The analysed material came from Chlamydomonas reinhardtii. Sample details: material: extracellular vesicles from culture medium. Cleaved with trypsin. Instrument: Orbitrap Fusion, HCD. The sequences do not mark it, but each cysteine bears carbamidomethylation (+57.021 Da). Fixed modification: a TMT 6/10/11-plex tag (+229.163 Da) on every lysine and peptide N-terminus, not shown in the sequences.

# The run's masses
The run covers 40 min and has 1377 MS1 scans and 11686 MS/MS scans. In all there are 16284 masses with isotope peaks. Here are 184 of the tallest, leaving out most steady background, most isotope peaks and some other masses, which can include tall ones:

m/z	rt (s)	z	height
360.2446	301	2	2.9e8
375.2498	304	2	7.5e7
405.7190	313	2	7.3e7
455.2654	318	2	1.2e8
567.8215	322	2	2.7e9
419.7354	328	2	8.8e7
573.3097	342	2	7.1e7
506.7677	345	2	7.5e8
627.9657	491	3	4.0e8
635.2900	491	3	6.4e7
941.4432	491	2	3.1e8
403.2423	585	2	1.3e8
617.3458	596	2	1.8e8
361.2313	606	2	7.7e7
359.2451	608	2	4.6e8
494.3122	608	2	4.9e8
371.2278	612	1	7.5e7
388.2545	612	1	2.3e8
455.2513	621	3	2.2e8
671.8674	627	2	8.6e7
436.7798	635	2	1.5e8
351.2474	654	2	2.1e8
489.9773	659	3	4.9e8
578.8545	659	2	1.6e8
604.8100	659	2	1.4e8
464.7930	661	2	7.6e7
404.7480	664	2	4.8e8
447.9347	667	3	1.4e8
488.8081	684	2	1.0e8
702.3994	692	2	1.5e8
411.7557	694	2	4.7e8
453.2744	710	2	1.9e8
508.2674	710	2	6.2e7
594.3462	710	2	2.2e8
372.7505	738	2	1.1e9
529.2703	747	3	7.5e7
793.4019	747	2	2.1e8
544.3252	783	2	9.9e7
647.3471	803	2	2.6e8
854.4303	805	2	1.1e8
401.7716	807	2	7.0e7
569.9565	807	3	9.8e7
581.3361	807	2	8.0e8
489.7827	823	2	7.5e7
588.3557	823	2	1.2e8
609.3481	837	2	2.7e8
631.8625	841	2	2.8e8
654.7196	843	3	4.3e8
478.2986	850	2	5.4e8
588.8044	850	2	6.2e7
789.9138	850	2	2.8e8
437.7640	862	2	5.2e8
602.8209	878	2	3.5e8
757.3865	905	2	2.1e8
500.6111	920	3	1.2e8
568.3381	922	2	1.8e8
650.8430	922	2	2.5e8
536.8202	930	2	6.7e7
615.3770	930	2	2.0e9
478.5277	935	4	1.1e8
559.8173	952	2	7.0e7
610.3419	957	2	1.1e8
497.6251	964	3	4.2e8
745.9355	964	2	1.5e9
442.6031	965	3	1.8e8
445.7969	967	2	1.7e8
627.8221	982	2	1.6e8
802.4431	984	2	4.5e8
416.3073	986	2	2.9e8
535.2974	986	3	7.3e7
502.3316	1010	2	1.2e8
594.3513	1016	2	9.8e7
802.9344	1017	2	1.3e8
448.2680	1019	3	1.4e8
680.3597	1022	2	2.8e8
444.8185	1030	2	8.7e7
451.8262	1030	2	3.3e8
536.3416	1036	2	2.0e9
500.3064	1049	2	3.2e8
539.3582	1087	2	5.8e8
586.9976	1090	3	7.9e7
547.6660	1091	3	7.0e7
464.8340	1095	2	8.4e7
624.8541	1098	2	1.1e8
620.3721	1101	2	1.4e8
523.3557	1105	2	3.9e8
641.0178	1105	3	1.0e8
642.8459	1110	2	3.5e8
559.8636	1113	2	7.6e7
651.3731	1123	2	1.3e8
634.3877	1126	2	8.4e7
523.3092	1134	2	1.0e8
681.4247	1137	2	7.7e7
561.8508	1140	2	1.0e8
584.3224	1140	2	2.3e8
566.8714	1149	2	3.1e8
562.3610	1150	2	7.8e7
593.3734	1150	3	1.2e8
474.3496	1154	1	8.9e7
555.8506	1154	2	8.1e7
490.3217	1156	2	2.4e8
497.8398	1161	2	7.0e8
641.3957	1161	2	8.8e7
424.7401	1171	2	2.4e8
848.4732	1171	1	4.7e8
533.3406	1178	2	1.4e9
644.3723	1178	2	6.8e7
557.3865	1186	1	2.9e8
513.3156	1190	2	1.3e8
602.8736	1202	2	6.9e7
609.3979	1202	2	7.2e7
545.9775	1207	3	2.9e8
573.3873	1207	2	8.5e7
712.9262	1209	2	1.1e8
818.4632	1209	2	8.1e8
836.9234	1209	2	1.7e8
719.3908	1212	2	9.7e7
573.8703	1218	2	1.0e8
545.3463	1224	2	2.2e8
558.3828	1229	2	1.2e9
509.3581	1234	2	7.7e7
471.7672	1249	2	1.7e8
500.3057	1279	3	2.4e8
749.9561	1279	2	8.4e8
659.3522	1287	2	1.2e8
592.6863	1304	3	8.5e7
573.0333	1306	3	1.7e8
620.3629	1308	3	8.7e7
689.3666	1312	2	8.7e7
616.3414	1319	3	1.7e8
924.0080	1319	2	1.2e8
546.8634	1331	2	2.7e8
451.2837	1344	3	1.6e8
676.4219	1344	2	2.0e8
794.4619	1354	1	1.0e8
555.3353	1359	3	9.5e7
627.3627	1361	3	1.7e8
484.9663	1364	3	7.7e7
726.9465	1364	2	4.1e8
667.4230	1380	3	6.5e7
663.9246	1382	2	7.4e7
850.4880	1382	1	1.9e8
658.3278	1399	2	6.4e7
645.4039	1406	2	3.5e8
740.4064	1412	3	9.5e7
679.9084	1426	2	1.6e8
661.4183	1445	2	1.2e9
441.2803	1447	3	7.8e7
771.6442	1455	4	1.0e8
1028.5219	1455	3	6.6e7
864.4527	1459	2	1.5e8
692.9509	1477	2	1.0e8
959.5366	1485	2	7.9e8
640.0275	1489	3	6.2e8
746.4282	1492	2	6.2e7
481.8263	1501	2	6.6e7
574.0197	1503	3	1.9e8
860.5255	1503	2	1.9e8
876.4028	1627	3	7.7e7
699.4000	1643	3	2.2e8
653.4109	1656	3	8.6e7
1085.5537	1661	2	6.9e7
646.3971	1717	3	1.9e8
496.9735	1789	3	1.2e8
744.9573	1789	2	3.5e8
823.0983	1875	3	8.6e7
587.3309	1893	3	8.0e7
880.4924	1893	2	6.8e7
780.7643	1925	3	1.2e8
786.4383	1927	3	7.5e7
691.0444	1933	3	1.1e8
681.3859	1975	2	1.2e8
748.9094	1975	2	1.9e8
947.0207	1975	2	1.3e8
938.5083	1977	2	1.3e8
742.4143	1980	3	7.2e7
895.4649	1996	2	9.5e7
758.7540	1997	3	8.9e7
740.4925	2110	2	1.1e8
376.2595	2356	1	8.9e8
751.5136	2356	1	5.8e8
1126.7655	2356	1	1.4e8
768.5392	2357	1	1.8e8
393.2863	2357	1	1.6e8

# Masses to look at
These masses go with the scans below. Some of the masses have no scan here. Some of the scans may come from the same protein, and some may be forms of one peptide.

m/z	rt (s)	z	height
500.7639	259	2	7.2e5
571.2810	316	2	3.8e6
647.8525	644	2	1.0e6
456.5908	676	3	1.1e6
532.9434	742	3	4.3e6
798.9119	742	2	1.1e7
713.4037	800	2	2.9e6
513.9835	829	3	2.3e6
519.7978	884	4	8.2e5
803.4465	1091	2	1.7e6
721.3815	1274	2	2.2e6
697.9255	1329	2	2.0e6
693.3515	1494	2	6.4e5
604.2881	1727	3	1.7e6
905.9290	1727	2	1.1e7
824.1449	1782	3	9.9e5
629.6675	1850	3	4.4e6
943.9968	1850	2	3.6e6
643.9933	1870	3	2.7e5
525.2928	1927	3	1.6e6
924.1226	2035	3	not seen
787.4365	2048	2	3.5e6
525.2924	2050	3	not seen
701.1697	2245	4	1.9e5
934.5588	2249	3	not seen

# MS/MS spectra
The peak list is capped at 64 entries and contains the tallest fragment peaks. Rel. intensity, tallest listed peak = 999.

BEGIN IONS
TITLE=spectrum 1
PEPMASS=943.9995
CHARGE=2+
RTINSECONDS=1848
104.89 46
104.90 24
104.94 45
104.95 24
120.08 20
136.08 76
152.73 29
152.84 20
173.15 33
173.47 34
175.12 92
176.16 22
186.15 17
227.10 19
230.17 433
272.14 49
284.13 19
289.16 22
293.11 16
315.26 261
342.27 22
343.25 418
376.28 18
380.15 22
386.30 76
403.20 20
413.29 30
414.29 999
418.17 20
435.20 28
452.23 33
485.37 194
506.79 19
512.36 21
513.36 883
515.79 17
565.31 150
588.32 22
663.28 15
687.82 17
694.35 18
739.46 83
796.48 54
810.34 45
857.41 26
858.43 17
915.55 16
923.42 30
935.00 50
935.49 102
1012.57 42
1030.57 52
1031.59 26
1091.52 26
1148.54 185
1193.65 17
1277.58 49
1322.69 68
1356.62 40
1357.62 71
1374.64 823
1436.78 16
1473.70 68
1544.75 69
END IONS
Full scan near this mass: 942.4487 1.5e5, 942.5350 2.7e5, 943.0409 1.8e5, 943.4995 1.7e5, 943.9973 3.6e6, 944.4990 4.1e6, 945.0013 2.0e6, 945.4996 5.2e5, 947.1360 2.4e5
Top hit: IAVPEGFSYELYNR
P(correct): 99%
Protein: UDP-arabinopyranose mutase (EZY11, A2PZC2)
Identified fragments: {"414.29": "b2", "513.36": "b3", "1374.64": "y11", "230.17": "intact tag", "343.25": "b1", "315.26": "a1", "485.37": "a3", "1148.54": "y9", "565.31": "y4", "935.49": "precursor-NH3(2+)", "175.12": "y1", "739.46": "b5", "386.30": "a2", "136.08": "immonium Y", "1357.62": "y11-NH3", "1544.75": "y13", "1473.70": "y12", "1322.69": "b10", "796.48": "b6", "1030.57": "b8", "935.00": "precursor-H2O(2+)", "1277.58": "y10", "272.14": "y2-NH3", "1012.57": "b8-H2O", "1356.62": "y11-H2O", "452.23": "y3", "435.20": "y3-NH3", "1091.52": "y8", "857.41": "y6", "289.16": "y2", "380.15": "internal-SYE", "120.08": "immonium F", "284.13": "internal-PEG", "227.10": "internal-PE", "694.35": "y5", "1193.65": "b9", "687.82": "y11(2+)", "293.11": "internal-YE"}

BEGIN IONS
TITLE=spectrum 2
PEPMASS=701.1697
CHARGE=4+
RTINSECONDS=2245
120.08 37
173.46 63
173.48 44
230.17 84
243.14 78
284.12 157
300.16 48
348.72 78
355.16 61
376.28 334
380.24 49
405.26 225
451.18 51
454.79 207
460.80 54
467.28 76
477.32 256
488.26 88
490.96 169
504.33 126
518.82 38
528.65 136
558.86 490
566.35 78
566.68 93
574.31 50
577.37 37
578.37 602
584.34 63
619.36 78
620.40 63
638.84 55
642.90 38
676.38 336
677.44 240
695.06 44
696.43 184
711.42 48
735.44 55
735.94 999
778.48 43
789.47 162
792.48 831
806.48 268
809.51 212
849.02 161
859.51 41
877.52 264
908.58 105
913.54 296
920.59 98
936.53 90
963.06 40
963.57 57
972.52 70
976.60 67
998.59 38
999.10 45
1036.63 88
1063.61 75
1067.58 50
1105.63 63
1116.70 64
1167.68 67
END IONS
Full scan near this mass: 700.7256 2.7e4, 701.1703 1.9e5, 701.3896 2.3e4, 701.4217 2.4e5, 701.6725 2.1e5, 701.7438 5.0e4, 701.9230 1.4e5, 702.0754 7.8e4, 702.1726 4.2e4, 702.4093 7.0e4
Top hit: RAPAPVVPVPADALLEVAEVTTK
P(correct): 99%
Protein: C2H2-type domain-containing protein (CHLRE_03g152150v5, A8J2L0)
Identified fragments: {"735.94": "b13(2+)", "792.48": "b14(2+)", "578.37": "y3", "558.86": "b9(2+)", "376.28": "y1", "913.54": "b16(2+)", "806.48": "y5", "877.52": "y6", "477.32": "y2", "677.44": "y4", "849.02": "b15(2+)", "284.12": "internal-PAD", "920.59": "b7", "230.17": "intact tag", "243.14": "internal-LE", "976.60": "y7", "1116.70": "b9", "1105.63": "y8", "355.16": "internal-PADA", "460.80": "b7(2+)", "300.16": "internal-DAL", "859.51": "y6-H2O", "642.90": "b11(2+)", "998.59": "b18(2+)"}

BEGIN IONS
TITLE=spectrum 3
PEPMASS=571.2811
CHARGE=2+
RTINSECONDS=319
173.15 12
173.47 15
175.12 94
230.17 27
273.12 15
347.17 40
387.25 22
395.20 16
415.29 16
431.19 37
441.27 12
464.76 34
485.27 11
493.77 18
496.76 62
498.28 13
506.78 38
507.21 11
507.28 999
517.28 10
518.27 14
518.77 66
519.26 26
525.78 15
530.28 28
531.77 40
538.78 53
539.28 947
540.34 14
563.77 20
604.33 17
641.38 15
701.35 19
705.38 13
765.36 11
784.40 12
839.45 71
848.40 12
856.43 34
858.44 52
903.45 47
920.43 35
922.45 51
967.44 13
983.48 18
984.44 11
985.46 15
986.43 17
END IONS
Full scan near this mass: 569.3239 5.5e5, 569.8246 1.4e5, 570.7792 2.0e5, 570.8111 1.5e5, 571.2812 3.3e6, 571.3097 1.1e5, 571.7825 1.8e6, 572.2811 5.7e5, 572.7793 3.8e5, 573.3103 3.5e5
Top hit: M[+15.9949]QVTM[+15.9949]DR
P(correct): 65%
Protein: phosphoglycerate mutase (2,3-diphosphoglycerate-independent) (CHLRE_06g272050v5, A8HVU5), if the peptide is right
Identified fragments: {"539.28": "precursor-CH4SO(2+)", "175.12": "y1", "903.45": "b6-CH4SO", "230.17": "intact tag", "604.33": "b3", "273.12": "y2-NH3", "641.38": "b4-CH4SO", "967.44": "b6", "705.38": "b4", "441.27": "b2-CH4SO", "765.36": "y6"}

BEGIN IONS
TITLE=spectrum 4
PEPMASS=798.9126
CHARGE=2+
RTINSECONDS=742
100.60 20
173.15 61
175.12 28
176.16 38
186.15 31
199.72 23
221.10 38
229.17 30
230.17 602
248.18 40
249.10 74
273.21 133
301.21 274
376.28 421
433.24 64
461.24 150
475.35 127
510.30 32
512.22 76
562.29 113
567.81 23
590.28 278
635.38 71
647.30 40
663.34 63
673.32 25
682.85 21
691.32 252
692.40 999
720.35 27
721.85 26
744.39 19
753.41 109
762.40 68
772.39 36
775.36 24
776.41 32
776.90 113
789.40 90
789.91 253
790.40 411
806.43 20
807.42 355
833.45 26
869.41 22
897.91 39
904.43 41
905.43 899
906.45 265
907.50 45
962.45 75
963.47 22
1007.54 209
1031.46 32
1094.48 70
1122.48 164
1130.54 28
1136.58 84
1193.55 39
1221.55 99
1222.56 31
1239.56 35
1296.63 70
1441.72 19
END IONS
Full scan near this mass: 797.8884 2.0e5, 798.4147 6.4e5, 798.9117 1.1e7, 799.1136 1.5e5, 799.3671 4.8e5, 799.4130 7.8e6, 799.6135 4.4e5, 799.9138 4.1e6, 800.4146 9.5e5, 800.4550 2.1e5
Top hit: ACETVDGCVK
P(correct): 99%
Protein: phosphoglycerate mutase (2,3-diphosphoglycerate-independent) (CHLRE_06g272050v5, A8HVU5)
Identified fragments: {"692.40": "y4", "905.43": "b6", "230.17": "intact tag", "376.28": "y1", "790.40": "b5", "807.42": "y5", "590.28": "b3", "301.21": "b1", "789.91": "precursor-H2O(2+)", "691.32": "b4", "1007.54": "y7", "1122.48": "b8", "461.24": "b2", "273.21": "a1", "475.35": "y2", "562.29": "a3", "1221.55": "b9", "1136.58": "y8", "962.45": "b7", "635.38": "y3", "1296.63": "y9", "1094.48": "a8", "762.40": "a5", "433.24": "a2", "663.34": "a4", "1193.55": "a9", "772.39": "b5-H2O", "673.32": "b4-H2O"}

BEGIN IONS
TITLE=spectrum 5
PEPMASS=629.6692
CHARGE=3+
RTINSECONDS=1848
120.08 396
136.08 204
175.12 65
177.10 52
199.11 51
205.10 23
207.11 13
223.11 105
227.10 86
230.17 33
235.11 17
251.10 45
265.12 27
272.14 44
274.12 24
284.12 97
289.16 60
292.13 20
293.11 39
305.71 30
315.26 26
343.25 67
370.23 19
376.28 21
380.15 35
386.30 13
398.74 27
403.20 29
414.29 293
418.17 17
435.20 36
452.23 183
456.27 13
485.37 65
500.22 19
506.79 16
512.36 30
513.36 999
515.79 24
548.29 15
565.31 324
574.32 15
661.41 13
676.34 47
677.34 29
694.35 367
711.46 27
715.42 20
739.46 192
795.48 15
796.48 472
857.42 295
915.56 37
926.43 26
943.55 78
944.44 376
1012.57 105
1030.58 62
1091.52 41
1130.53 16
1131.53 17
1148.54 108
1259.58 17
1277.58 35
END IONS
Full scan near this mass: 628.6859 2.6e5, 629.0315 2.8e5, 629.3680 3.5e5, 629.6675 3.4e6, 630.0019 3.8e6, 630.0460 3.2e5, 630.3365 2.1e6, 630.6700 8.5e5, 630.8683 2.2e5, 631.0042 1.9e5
The same neutral mass as scan 1, in a different charge state and at about the same time. Shared peaks include that scan's y2, y3, y4, y5, y6, y8, y9 and y10.
Top hit: IAVPEGFSYELYNR
P(correct): 99%
Protein: UDP-arabinopyranose mutase (EZY11, A2PZC2)
Identified fragments: {"513.36": "b3", "796.48": "b6", "120.08": "immonium F", "944.44": "y7", "694.35": "y5", "565.31": "y4", "857.42": "y6", "414.29": "b2", "136.08": "immonium Y", "739.46": "b5", "452.23": "y3", "1148.54": "y9", "1012.57": "b8-H2O", "223.11": "internal-SY-CO", "284.12": "internal-PEG", "227.10": "internal-PE", "943.55": "b7", "343.25": "b1", "175.12": "y1", "485.37": "a3", "1030.58": "b8", "289.16": "y2", "177.10": "internal-GF-CO", "199.11": "internal-PE-CO", "676.34": "y5-H2O", "251.10": "internal-SY", "272.14": "y2-NH3", "1091.52": "y8", "293.11": "internal-YE", "915.56": "a7", "435.20": "y3-NH3", "1277.58": "y10", "380.15": "internal-SYE", "230.17": "intact tag", "711.46": "a5", "265.12": "internal-YE-CO", "315.26": "a1", "926.43": "y7-H2O", "274.12": "internal-GFS-H2O", "205.10": "internal-GF", "292.13": "internal-GFS", "1259.58": "y10-H2O", "1131.53": "y9-H2O isotope", "235.11": "internal-FS", "1130.53": "y9-H2O", "386.30": "a2", "207.11": "internal-FS-CO"}

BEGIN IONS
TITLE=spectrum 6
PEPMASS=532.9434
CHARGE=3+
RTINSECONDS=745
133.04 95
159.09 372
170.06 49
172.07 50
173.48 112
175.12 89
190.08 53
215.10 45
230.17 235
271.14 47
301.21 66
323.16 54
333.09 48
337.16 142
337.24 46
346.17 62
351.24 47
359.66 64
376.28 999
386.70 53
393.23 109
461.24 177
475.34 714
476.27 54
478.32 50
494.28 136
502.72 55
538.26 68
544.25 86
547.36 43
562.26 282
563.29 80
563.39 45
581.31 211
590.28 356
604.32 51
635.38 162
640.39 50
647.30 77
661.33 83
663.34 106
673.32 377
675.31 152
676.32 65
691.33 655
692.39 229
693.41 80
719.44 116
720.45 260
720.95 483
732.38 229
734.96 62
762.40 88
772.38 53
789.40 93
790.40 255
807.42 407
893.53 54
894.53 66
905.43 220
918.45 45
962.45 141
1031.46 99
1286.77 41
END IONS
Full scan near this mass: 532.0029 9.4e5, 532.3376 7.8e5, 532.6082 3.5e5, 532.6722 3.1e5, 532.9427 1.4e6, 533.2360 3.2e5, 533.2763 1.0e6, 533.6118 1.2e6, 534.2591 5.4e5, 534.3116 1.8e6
The same neutral mass as scan 4, in a different charge state and at about the same time. Recurring here: scan 4's b5, b6, b7, y1, y2, y3, y4 and y5.
Top hit: ACETVDGCVK
P(correct): 99%
Protein: phosphoglycerate mutase (2,3-diphosphoglycerate-independent) (CHLRE_06g272050v5, A8HVU5)
Identified fragments: {"376.28": "y1", "475.34": "y2", "691.33": "b4", "807.42": "y5", "673.32": "b4-H2O", "590.28": "b3", "790.40": "b5", "230.17": "intact tag", "692.39": "y4", "905.43": "b6", "461.24": "b2", "635.38": "y3", "962.45": "b7", "133.04": "immonium C(cam)", "762.40": "a5", "301.21": "b1", "333.09": "internal-DGC", "215.10": "internal-VD"}

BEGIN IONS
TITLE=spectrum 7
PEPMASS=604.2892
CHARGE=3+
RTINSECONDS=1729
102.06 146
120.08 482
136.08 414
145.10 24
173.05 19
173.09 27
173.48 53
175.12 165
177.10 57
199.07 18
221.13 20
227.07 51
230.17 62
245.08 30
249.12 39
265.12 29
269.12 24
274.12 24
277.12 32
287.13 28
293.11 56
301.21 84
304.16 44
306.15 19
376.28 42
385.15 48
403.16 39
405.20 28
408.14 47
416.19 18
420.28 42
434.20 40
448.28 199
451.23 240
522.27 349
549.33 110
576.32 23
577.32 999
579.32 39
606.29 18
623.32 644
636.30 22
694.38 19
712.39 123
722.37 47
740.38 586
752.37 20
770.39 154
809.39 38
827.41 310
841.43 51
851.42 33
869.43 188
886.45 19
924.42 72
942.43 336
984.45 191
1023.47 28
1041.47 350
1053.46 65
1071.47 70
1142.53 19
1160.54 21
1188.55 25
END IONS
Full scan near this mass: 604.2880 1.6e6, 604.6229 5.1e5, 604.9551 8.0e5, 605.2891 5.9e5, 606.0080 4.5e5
Top hit: AFEYEDGFTAFER
P(correct): 99%
Protein: phosphoglycerate mutase (2,3-diphosphoglycerate-independent) (CHLRE_06g272050v5, A8HVU5)
Identified fragments: {"577.32": "b3", "623.32": "y5", "740.38": "b4", "120.08": "immonium F", "136.08": "immonium Y", "1041.47": "b7", "522.27": "y4", "942.43": "y8", "827.41": "y7", "451.23": "y3", "448.28": "b2", "984.45": "b6", "869.43": "b5", "175.12": "y1", "770.39": "y6", "102.06": "immonium E", "712.39": "a4", "549.33": "a3", "301.21": "b1", "924.42": "y8-H2O", "1071.47": "y9", "1053.46": "y9-H2O", "230.17": "intact tag", "293.11": "internal-EY", "227.07": "internal-ED-H2O", "841.43": "a5", "722.37": "b4-H2O", "408.14": "internal-YED", "304.16": "y2", "420.28": "a2", "434.20": "y3-NH3", "249.12": "internal-FT", "809.39": "y7-H2O", "851.42": "b5-H2O", "277.12": "internal-FE", "245.08": "internal-ED", "265.12": "internal-EY-CO", "405.20": "y7-H2O(2+)", "1023.47": "b7-H2O", "287.13": "y2-NH3", "173.09": "internal-TA", "1188.55": "b8", "145.10": "internal-TA-CO", "1160.54": "a8", "221.13": "internal-FT-CO", "752.37": "y6-H2O", "173.05": "internal-DG", "306.15": "internal-GFT", "606.29": "y5-NH3"}

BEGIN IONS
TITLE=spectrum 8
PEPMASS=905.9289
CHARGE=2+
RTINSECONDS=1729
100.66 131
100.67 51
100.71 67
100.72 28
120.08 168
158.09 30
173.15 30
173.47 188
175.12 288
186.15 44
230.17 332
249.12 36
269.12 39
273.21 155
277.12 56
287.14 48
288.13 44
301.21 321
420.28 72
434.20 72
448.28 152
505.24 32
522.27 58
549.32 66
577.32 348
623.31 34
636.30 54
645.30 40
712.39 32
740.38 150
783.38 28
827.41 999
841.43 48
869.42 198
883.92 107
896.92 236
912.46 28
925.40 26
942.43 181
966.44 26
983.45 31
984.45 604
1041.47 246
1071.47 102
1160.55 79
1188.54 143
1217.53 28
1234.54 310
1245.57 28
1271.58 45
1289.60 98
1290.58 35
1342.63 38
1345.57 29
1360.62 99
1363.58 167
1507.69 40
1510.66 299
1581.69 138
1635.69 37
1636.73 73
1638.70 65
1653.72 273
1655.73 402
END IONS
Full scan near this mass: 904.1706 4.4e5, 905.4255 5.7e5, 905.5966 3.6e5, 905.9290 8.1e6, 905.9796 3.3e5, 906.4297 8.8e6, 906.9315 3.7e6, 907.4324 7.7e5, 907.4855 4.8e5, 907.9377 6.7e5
Same neutral mass as scan 7, at another charge and at about the same time. The peaks in common include that scan's b7, b8, y1, y4, y5, y7, y8 and y9.
Top hit: AFEYEDGFTAFER
P(correct): 99%
Protein: phosphoglycerate mutase (2,3-diphosphoglycerate-independent) (CHLRE_06g272050v5, A8HVU5)
Identified fragments: {"827.41": "y7", "984.45": "b6", "577.32": "b3", "230.17": "intact tag", "301.21": "b1", "1234.54": "y10", "1510.66": "y12", "175.12": "y1", "1041.47": "b7", "896.92": "precursor-H2O(2+)", "869.42": "b5", "942.43": "y8", "120.08": "immonium F", "1363.58": "y11", "273.21": "a1", "448.28": "b2", "740.38": "b4", "1188.54": "b8", "1071.47": "y9", "1360.62": "b10", "1289.60": "b9", "1160.55": "a8", "1636.73": "b12", "434.20": "y3-NH3", "420.28": "a2", "549.32": "a3", "522.27": "y4", "277.12": "internal-FE", "287.14": "y2-NH3", "841.43": "a5", "1271.58": "b9-H2O", "1507.69": "b11", "1342.63": "b10-H2O", "249.12": "internal-FT", "623.31": "y5", "712.39": "a4", "505.24": "y4-NH3", "158.09": "y1-NH3", "1345.57": "y11-H2O", "925.40": "y8-NH3", "966.44": "b6-H2O"}

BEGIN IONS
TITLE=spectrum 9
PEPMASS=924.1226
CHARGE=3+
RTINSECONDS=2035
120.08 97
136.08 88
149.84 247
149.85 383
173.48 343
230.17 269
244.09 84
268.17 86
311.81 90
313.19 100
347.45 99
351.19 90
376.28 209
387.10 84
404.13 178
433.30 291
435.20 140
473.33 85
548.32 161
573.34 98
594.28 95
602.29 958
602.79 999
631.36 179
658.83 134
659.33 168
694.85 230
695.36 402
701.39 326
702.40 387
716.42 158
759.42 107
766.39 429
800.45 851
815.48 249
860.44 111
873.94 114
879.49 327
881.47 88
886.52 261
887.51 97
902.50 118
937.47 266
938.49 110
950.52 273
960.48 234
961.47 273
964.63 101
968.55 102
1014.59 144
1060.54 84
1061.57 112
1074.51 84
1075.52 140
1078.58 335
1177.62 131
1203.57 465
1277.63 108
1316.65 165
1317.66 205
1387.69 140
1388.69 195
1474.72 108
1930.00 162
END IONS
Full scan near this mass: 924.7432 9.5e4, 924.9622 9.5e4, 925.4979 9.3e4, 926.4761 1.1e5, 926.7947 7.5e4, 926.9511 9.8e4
Top hit: no reliable match

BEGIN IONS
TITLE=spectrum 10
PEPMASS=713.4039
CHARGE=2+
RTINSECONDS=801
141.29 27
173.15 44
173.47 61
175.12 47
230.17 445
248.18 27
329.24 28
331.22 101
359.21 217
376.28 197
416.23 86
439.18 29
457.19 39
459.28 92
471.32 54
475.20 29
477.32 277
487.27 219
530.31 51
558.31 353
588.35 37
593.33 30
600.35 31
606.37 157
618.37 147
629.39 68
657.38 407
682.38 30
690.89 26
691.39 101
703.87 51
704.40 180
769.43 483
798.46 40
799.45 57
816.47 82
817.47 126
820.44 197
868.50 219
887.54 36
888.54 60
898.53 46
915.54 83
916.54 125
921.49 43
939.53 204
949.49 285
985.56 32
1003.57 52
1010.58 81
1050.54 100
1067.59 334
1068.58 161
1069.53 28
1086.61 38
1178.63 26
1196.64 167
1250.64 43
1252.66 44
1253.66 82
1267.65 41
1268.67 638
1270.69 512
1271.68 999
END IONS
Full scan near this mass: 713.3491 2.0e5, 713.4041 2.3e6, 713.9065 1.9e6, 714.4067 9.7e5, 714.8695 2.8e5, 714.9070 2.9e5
Top hit: EGAAVYETK
P(correct): 99%
Protein: Radial spoke head protein 9 homolog (RSP9, Q27YU5)
Identified fragments: {"769.43": "y4", "230.17": "intact tag", "657.38": "b5", "558.31": "b4", "1067.59": "y8", "949.49": "b7", "477.32": "y2", "868.50": "y5", "487.27": "b3", "359.21": "b1", "939.53": "y6", "820.44": "b6", "376.28": "y1", "704.40": "precursor-H2O(2+)", "606.37": "y3", "331.22": "a1", "1050.54": "b8", "459.28": "a3", "416.23": "b2", "1010.58": "y7", "629.39": "a5", "530.31": "a4", "921.49": "a7", "588.35": "y3-H2O"}

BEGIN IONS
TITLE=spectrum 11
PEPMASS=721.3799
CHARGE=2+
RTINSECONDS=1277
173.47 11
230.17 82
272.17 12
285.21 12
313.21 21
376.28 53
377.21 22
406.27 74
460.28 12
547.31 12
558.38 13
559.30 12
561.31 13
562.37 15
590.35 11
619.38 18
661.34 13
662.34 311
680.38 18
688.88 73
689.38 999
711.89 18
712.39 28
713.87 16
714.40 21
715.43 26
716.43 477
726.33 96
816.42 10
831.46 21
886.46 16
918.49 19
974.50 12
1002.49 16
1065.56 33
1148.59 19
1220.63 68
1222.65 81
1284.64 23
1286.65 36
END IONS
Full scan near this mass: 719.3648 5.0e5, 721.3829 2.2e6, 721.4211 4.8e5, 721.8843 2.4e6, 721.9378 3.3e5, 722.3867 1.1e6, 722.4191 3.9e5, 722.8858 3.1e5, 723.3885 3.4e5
Top hit: M[+15.9949]FSDPGWK
P(correct): 99%
Protein: phosphoglycerate mutase (2,3-diphosphoglycerate-independent) (CHLRE_06g272050v5, A8HVU5)
Identified fragments: {"689.38": "precursor-CH4SO(2+)", "716.43": "y4", "662.34": "b4-CH4SO", "726.33": "b4", "230.17": "intact tag", "376.28": "y1", "1065.56": "y7", "377.21": "b1", "831.46": "y5", "918.49": "y6", "619.38": "y3", "1002.49": "b7-CH4SO", "547.31": "b3-CH4SO", "460.28": "b2-CH4SO", "816.42": "b6-CH4SO"}

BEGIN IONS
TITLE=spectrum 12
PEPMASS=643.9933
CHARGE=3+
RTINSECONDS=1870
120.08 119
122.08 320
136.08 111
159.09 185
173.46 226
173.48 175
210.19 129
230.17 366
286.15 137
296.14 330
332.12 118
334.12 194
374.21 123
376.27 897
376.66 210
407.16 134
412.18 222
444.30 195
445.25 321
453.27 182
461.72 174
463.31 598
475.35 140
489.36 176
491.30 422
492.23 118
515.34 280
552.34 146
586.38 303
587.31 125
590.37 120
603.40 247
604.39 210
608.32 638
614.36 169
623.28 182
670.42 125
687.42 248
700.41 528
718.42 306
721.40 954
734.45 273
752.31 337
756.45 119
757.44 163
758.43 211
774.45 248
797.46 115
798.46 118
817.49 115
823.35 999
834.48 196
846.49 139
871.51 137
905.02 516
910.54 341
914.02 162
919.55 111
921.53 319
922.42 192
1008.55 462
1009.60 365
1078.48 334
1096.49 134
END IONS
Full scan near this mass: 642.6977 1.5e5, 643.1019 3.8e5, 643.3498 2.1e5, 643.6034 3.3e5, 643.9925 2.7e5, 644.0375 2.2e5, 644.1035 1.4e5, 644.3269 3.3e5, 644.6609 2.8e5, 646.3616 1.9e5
Top hit: DM[+15.9949]MEAVSSIIYAAQR
P(correct): 95%
Protein: IST1-like protein (CHLRE_10g435400v5, A0A2K3DA55)
Identified fragments: {"823.35": "b5", "721.40": "y6", "608.32": "y5", "1008.55": "y9", "230.17": "intact tag", "1078.48": "b8-H2O", "445.25": "y4", "921.53": "y8", "834.48": "y7", "922.42": "b6", "623.28": "b3", "286.15": "y2-NH3", "1096.49": "b8", "374.21": "y3", "492.23": "b2", "136.08": "immonium Y"}

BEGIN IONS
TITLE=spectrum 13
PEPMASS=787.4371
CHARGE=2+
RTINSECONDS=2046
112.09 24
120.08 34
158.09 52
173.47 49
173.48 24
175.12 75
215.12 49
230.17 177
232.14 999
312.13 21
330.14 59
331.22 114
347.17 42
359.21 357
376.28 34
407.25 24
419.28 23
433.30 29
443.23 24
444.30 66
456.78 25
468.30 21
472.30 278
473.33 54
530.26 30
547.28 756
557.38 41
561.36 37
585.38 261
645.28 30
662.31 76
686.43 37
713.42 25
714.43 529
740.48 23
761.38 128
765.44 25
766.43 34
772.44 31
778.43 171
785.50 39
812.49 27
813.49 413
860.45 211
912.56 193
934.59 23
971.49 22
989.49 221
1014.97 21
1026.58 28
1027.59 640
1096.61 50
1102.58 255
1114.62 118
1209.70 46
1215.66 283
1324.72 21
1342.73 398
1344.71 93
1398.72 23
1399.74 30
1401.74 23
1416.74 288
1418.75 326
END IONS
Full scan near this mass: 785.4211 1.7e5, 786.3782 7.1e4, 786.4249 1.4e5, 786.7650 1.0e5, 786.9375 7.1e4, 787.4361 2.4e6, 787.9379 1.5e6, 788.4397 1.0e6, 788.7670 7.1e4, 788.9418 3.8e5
Top hit: ELLEVVDSLN[+0.9840]GR
P(correct): 99%
Protein: phosphoglycerate mutase (2,3-diphosphoglycerate-independent) (CHLRE_06g272050v5, A8HVU5)
Identified fragments: {"232.14": "y2", "547.28": "y5", "1027.59": "b7", "714.43": "b4", "813.49": "b5", "1342.73": "b10", "359.21": "b1", "1215.66": "y11", "472.30": "b2", "585.38": "b3", "1102.58": "y10", "989.49": "y9", "860.45": "y8", "912.56": "b6", "230.17": "intact tag", "778.43": "precursor-H2O(2+)", "761.38": "y7", "1114.62": "b8", "331.22": "a1", "662.31": "y6", "175.12": "y1", "444.30": "a2", "330.14": "y3-NH3", "158.09": "y1-NH3", "1096.61": "b8-H2O", "215.12": "y2-NH3", "1209.70": "b9-H2O", "347.17": "y3", "557.38": "a3", "785.50": "a5", "686.43": "a4", "530.26": "y5-NH3", "645.28": "y6-NH3", "1399.74": "b11", "112.09": "immonium R-NH3", "443.23": "y4-NH3", "971.49": "y9-H2O", "1324.72": "b10-H2O"}

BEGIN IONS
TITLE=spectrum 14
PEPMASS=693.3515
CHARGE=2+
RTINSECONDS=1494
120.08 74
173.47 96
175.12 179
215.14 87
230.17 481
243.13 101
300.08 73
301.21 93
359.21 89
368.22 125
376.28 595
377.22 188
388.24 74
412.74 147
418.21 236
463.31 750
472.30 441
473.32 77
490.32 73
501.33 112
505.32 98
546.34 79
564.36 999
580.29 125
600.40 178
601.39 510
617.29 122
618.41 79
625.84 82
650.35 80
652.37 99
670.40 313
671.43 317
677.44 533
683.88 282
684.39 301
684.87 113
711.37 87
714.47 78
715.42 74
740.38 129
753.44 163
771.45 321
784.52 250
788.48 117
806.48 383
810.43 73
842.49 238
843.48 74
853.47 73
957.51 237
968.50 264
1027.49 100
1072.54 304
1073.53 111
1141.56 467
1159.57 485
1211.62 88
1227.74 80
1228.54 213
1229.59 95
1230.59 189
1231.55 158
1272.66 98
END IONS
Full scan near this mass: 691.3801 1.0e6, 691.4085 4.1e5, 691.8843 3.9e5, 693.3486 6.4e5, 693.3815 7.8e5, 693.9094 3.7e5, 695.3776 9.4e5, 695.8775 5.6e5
Top hit: EFSFLDNER
P(correct): 90%
Protein: Nucleotide-diphospho-sugar transferase domain-containing protein (CHLRE_07g340950v5, A0A2K3DKR6)
Identified fragments: {"230.17": "intact tag", "968.50": "b6", "418.21": "y3", "175.12": "y1", "740.38": "b4", "1027.49": "y8", "359.21": "b1", "120.08": "immonium F", "853.47": "b5"}

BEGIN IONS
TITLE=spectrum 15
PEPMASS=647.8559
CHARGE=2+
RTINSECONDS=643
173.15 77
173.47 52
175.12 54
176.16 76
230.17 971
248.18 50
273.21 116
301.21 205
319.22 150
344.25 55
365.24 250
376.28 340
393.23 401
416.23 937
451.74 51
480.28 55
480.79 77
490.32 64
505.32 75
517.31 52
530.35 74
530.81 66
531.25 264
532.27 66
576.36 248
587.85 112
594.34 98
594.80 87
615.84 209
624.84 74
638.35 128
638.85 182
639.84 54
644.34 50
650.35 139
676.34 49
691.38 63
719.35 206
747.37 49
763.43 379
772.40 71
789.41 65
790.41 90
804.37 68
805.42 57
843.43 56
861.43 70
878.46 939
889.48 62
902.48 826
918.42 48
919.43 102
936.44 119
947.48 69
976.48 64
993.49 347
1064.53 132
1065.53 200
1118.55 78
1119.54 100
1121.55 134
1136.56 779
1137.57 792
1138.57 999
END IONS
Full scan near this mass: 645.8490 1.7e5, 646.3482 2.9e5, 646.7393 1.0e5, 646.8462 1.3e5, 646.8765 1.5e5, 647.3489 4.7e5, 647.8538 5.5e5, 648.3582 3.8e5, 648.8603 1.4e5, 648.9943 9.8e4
Top hit: YPNDAEK
P(correct): 99%
Protein: Dynein light chain (LC10, A8J5C4)
Identified fragments: {"230.17": "intact tag", "902.48": "y6", "393.23": "b1", "376.28": "y1", "365.24": "a1", "576.36": "y3", "719.35": "b4", "638.85": "precursor-H2O(2+)", "505.32": "y2", "691.38": "y4", "805.42": "y5", "451.74": "y6(2+)"}

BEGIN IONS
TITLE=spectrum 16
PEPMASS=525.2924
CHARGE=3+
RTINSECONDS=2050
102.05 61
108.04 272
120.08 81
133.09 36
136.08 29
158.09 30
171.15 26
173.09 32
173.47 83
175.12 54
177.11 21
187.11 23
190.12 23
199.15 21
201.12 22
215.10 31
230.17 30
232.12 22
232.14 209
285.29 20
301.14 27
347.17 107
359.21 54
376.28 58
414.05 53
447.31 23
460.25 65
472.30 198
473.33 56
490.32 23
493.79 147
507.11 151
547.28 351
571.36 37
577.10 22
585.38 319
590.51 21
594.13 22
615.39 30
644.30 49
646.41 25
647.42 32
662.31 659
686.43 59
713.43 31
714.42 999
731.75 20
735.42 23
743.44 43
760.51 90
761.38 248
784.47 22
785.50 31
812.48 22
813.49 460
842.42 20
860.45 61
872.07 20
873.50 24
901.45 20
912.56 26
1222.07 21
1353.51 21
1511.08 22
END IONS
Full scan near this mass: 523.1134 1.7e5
The same neutral mass as scan 13, at another charge and at about the same time. The peaks in common include that scan's b6, y1, y2, y3, y5, y6, y7 and y8.
Top hit: ELLEVVDSLN[+0.9840]GR
P(correct): 99%
Protein: phosphoglycerate mutase (2,3-diphosphoglycerate-independent) (CHLRE_06g272050v5, A8HVU5)
Identified fragments: {"714.42": "b4", "662.31": "y6", "813.49": "b5", "547.28": "y5", "585.38": "b3", "761.38": "y7", "232.14": "y2", "472.30": "b2", "347.17": "y3", "460.25": "y4", "102.05": "immonium E", "860.45": "y8", "686.43": "a4", "359.21": "b1", "175.12": "y1", "644.30": "y6-H2O", "215.10": "internal-VD", "785.50": "a5", "230.17": "intact tag", "158.09": "y1-NH3", "171.15": "internal-VV-CO", "912.56": "b6", "187.11": "internal-VD-CO", "201.12": "internal-SL", "199.15": "internal-VV"}

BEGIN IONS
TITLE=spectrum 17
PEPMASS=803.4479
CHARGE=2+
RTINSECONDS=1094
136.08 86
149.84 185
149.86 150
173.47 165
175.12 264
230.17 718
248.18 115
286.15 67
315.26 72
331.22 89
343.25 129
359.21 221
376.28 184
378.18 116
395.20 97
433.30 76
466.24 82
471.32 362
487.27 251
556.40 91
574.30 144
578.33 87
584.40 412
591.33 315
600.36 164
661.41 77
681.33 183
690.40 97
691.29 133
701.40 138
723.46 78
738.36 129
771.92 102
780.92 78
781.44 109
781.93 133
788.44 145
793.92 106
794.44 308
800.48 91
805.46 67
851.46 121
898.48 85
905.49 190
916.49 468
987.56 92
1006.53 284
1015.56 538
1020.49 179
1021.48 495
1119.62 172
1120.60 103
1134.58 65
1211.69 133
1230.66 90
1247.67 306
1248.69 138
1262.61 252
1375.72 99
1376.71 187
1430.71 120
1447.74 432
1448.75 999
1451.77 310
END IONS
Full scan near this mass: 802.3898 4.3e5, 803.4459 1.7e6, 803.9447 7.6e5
Top hit: EQLTSQVPVYGR
P(correct): 99%
Protein: Large ribosomal subunit protein uL5 (RPL11, P50881)
Identified fragments: {"230.17": "intact tag", "1015.56": "b7", "916.49": "b6", "591.33": "y5", "794.44": "precursor-H2O(2+)", "1247.67": "y11", "1006.53": "y9", "175.12": "y1", "487.27": "b2", "359.21": "b1", "905.49": "y8", "1119.62": "y10", "600.36": "b3", "788.44": "b5", "574.30": "y5-NH3", "701.40": "b4", "1211.69": "b9", "378.18": "y3-NH3", "395.20": "y3", "690.40": "y6", "1230.66": "y11-NH3", "331.22": "a1", "136.08": "immonium Y", "898.48": "b6-H2O"}

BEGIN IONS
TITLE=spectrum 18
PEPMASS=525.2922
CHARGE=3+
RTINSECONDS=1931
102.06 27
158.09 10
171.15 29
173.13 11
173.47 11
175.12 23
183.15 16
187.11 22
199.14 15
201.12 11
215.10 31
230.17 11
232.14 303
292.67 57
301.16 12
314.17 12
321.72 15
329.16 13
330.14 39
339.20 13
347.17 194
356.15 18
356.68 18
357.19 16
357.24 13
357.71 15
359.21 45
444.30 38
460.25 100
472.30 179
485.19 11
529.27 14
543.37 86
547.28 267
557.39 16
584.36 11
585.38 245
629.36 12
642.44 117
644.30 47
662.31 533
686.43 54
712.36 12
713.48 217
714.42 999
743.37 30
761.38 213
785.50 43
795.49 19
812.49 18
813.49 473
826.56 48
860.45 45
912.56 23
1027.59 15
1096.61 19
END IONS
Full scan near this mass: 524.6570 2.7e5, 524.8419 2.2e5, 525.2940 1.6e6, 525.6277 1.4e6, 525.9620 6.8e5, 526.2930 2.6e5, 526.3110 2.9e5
Same precursor as scan 16, but 2 min earlier. The peaks in common include scan 16's y1, y2, y3, y4, y5, y6, y7 and y8.
Top hit: ELLEVVDSLN[+0.9840]GR
P(correct): 99%
Protein: phosphoglycerate mutase (2,3-diphosphoglycerate-independent) (CHLRE_06g272050v5, A8HVU5)
Identified fragments: {"714.42": "b4", "662.31": "y6", "813.49": "b5", "232.14": "y2", "547.28": "y5", "585.38": "b3", "761.38": "y7", "347.17": "y3", "472.30": "b2", "460.25": "y4", "686.43": "a4", "644.30": "y6-H2O", "860.45": "y8", "359.21": "b1", "785.50": "a5", "330.14": "y3-NH3", "444.30": "a2", "215.10": "internal-VD", "743.37": "y7-H2O", "171.15": "internal-VV-CO", "102.06": "immonium E", "175.12": "y1", "912.56": "b6", "187.11": "internal-VD-CO", "795.49": "b5-H2O", "1096.61": "b8-H2O", "557.39": "a3", "199.14": "internal-VV", "1027.59": "b7", "529.27": "y5-H2O", "329.16": "y3-H2O", "314.17": "internal-VVD", "173.13": "internal-SL-CO", "230.17": "intact tag", "201.12": "internal-SL", "158.09": "y1-NH3"}

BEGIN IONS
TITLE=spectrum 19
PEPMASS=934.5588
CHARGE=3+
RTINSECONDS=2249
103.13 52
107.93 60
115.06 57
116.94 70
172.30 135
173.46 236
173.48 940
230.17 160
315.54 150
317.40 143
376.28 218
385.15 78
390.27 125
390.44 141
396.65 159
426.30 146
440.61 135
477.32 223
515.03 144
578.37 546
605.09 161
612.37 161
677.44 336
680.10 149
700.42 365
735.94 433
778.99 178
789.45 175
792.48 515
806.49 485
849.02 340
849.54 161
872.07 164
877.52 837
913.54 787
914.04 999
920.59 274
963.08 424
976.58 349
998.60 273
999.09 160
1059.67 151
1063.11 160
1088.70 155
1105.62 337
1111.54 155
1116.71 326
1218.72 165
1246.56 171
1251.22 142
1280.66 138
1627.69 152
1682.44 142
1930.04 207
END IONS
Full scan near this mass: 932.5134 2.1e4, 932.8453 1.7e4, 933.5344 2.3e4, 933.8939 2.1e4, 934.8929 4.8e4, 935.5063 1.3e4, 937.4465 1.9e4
The same neutral mass as scan 2, in a different charge state and at about the same time. The peaks in common include scan 2's y1, y2, y3, y4, y5, y6, y7 and y8.
Top hit: RAPAPVVPVPADALLEVAEVTTK
P(correct): 99%
Protein: C2H2-type domain-containing protein (CHLRE_03g152150v5, A8J2L0)
Identified fragments: {"914.04": "b16(2+) isotope", "877.52": "y6", "913.54": "b16(2+)", "578.37": "y3", "792.48": "b14(2+)", "806.49": "y5", "735.94": "b13(2+)", "963.08": "b17(2+)", "700.42": "b12(2+)", "976.58": "y7", "849.02": "b15(2+)", "1105.62": "y8", "677.44": "y4", "1116.71": "b9", "920.59": "b7", "998.60": "b18(2+)", "477.32": "y2", "376.28": "y1", "789.45": "y5-NH3", "1218.72": "y9", "230.17": "intact tag", "1063.11": "b19(2+)"}

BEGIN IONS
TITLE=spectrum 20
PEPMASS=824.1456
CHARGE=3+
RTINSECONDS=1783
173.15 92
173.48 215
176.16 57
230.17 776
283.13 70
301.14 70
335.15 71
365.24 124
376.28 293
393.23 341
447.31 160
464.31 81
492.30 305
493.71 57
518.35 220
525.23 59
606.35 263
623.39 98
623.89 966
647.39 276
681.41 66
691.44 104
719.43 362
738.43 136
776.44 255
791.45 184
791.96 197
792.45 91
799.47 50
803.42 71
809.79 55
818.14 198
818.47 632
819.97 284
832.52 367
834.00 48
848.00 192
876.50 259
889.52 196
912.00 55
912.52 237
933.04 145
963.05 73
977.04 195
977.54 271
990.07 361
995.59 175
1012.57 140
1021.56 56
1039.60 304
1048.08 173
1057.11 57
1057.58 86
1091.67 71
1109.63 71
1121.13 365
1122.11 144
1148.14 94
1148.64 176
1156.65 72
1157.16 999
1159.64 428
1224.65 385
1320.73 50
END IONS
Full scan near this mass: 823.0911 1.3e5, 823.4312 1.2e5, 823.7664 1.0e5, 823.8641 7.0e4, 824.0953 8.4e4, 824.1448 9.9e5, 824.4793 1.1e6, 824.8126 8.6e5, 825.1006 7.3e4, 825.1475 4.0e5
Top hit: YVNLIYNDKLEEAAK
P(correct): 99%
Protein: glutathione transferase (CHLRE_17g742300v5, A0A2K3CRU8)
Identified fragments: {"623.89": "y7(2+)", "230.17": "intact tag", "818.47": "precursor-NH3(3+)", "1224.65": "b8", "832.52": "b5", "719.43": "b4", "990.07": "y13(2+)", "393.23": "b1", "492.30": "b2", "1039.60": "y14(2+)", "376.28": "y1", "819.97": "y10(2+)", "647.39": "y4", "977.54": "b12(2+) isotope", "606.35": "b3", "876.50": "y11(2+)", "776.44": "y5", "912.52": "b11(2+)", "518.35": "y3", "818.14": "precursor-H2O(3+)", "791.96": "b9(2+) isotope", "889.52": "y6", "977.04": "b12(2+)", "848.00": "b10(2+)", "791.45": "b9(2+)", "995.59": "b6", "1048.08": "b14(2+)", "447.31": "y2", "933.04": "y12(2+)", "1012.57": "b13(2+)", "738.43": "y9(2+)", "365.24": "a1", "691.44": "a4", "464.31": "a2", "1109.63": "b7", "681.41": "y8(2+)"}

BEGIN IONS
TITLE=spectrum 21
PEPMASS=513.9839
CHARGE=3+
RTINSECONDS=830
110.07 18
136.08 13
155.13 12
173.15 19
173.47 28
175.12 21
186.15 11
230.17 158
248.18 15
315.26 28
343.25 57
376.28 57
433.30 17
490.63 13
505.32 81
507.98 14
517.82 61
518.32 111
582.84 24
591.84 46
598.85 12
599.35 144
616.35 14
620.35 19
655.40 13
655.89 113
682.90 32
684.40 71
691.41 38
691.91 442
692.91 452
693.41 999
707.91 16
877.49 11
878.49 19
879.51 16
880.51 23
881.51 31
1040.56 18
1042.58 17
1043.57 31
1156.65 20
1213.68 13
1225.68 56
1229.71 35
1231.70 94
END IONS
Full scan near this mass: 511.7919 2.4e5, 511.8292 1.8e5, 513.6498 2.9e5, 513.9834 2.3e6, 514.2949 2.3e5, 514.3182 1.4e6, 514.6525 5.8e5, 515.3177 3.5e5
Top hit: LYGKDEK
P(correct): 98%
Protein: a variant or close relative of glutathione transferase (CHLRE_17g742300v5, A0A2K3CRU8)
Identified fragments: {"230.17": "intact tag", "599.35": "y6(2+)", "518.32": "b5(2+)", "505.32": "y2", "517.82": "y5(2+)", "376.28": "y1", "343.25": "b1", "315.26": "a1", "582.84": "b6(2+)", "620.35": "y3", "507.98": "precursor-H2O(3+)", "136.08": "immonium Y"}

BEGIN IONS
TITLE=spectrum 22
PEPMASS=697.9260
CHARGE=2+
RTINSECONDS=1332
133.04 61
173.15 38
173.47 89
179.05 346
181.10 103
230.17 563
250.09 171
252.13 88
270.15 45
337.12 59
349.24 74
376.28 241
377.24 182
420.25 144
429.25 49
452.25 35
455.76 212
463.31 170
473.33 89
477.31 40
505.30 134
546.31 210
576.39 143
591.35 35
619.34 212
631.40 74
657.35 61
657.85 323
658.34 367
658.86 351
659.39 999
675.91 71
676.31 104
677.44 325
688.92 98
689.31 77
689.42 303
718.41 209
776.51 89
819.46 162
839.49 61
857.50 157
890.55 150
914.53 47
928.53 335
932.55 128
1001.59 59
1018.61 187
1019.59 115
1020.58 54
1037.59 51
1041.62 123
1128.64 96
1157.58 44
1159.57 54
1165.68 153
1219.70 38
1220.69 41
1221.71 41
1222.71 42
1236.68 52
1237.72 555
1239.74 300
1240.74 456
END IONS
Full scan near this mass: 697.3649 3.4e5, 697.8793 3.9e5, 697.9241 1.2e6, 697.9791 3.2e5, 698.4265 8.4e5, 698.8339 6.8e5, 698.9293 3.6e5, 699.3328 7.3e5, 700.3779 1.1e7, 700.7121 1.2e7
Top hit: FQNVTLSK
P(correct): 99%
Protein: UDP-arabinopyranose mutase (EZY11, A2PZC2)
Identified fragments: {"230.17": "intact tag", "677.44": "y4", "689.42": "precursor-NH3(2+)", "376.28": "y1", "619.34": "b3", "718.41": "b4", "1018.61": "y7", "377.24": "b1", "463.31": "y2", "819.46": "b5", "890.55": "y6", "576.39": "y3", "505.30": "b2", "932.55": "b6", "688.92": "precursor-H2O(2+)", "776.51": "y5", "349.24": "a1", "1001.59": "y7-NH3", "914.53": "b6-H2O", "477.31": "a2", "591.35": "a3"}

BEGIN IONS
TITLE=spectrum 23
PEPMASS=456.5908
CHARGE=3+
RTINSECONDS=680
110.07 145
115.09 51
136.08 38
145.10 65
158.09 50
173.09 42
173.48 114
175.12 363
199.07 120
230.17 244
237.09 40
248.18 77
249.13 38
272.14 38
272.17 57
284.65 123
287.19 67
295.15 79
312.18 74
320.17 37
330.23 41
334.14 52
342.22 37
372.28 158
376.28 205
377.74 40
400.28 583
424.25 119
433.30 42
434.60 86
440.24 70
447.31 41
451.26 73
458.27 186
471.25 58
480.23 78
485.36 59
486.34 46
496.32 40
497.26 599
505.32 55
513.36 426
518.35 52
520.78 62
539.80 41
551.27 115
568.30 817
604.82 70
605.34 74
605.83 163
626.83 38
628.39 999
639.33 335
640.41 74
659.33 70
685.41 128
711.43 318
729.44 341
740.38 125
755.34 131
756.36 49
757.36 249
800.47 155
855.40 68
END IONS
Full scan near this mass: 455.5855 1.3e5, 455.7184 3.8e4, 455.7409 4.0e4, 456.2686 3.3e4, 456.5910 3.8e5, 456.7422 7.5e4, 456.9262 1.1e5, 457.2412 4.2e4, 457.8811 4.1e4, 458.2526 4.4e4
Top hit: GLIDTAAGQHR
P(correct): 99%
Protein: Uncharacterized protein (CHLRE_04g217933v5, A0A2K3DTG8)
Identified fragments: {"628.39": "b4", "568.30": "y5", "497.26": "y4", "400.28": "b2", "513.36": "b3", "175.12": "y1", "729.44": "b5", "639.33": "y6", "711.43": "b5-H2O", "230.17": "intact tag", "372.28": "a2", "800.47": "b6", "110.07": "immonium H", "740.38": "y7", "284.65": "y5(2+)", "551.27": "y5-NH3", "295.15": "y2-NH3", "480.23": "y4-NH3", "312.18": "y2", "440.24": "y3", "855.40": "y8", "287.19": "b1", "145.10": "internal-TA-CO", "485.36": "a3", "158.09": "y1-NH3", "173.09": "internal-TA", "249.13": "y4(2+)", "320.17": "y6(2+)"}

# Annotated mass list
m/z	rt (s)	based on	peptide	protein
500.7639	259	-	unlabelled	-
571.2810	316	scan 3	M[+15.9949]QVTM[+15.9949]DR (uncertain)	phosphoglycerate mutase (2,3-diphosphoglycerate-independent) (A8HVU5), if the peptide is right
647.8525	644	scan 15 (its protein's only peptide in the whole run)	YPNDAEK	LC10 (rests on one peptide)
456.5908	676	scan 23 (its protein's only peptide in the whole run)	GLIDTAAGQHR	Uncharacterized protein (A0A2K3DTG8) (rests on one peptide)
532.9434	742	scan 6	ACETVDGCVK	phosphoglycerate mutase (2,3-diphosphoglycerate-independent) (A8HVU5)
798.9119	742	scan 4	ACETVDGCVK	phosphoglycerate mutase (2,3-diphosphoglycerate-independent) (A8HVU5)
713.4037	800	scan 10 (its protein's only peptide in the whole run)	EGAAVYETK	RSP9 (rests on one peptide)
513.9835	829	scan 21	LYGKDEK	a variant or close relative of glutathione transferase (A0A2K3CRU8)
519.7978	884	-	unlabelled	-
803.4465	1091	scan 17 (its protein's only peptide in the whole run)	EQLTSQVPVYGR	RPL11 (rests on one peptide)
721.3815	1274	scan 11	M[+15.9949]FSDPGWK	phosphoglycerate mutase (2,3-diphosphoglycerate-independent) (A8HVU5)
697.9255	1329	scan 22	FQNVTLSK	EZY11
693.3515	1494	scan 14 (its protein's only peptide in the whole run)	EFSFLDNER	Nucleotide-diphospho-sugar transferase domain-containing protein (A0A2K3DKR6) (rests on one peptide)
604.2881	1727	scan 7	AFEYEDGFTAFER	phosphoglycerate mutase (2,3-diphosphoglycerate-independent) (A8HVU5)
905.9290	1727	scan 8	AFEYEDGFTAFER	phosphoglycerate mutase (2,3-diphosphoglycerate-independent) (A8HVU5)
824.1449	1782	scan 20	YVNLIYNDKLEEAAK	glutathione transferase (A0A2K3CRU8)
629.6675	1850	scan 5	IAVPEGFSYELYNR	EZY11
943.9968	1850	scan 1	IAVPEGFSYELYNR	EZY11
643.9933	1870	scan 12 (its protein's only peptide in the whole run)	DM[+15.9949]MEAVSSIIYAAQR	IST1-like protein (A0A2K3DA55) (rests on one peptide)
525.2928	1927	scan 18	ELLEVVDSLN[+0.9840]GR	phosphoglycerate mutase (2,3-diphosphoglycerate-independent) (A8HVU5)
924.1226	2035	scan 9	unlabelled	-
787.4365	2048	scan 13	ELLEVVDSLN[+0.9840]GR	phosphoglycerate mutase (2,3-diphosphoglycerate-independent) (A8HVU5)
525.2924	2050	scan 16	ELLEVVDSLN[+0.9840]GR	phosphoglycerate mutase (2,3-diphosphoglycerate-independent) (A8HVU5)
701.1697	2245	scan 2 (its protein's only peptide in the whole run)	RAPAPVVPVPADALLEVAEVTTK	C2H2-type domain-containing protein (A8J2L0) (rests on one peptide)
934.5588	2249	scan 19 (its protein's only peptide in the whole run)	RAPAPVVPVPADALLEVAEVTTK	C2H2-type domain-containing protein (A8J2L0) (rests on one peptide)

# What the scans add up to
- Scans 1, 5 and 22: 2 peptides of UDP-arabinopyranose mutase (EZY11, A2PZC2). These scans cover residues 46-59 and 287-294 of its 344 residues.
- Scans 4, 6, 7, 8, 11, 13, 16 and 18: 4 peptides of phosphoglycerate mutase (2,3-diphosphoglycerate-independent) (CHLRE_06g272050v5, A8HVU5). These scans cover residues 177-184, 365-377 and 514-535 of its 626 residues. Scan 3 may belong here too.
- Scans 20 and 21: 2 peptides of glutathione transferase (CHLRE_17g742300v5, A0A2K3CRU8) or of its close relatives.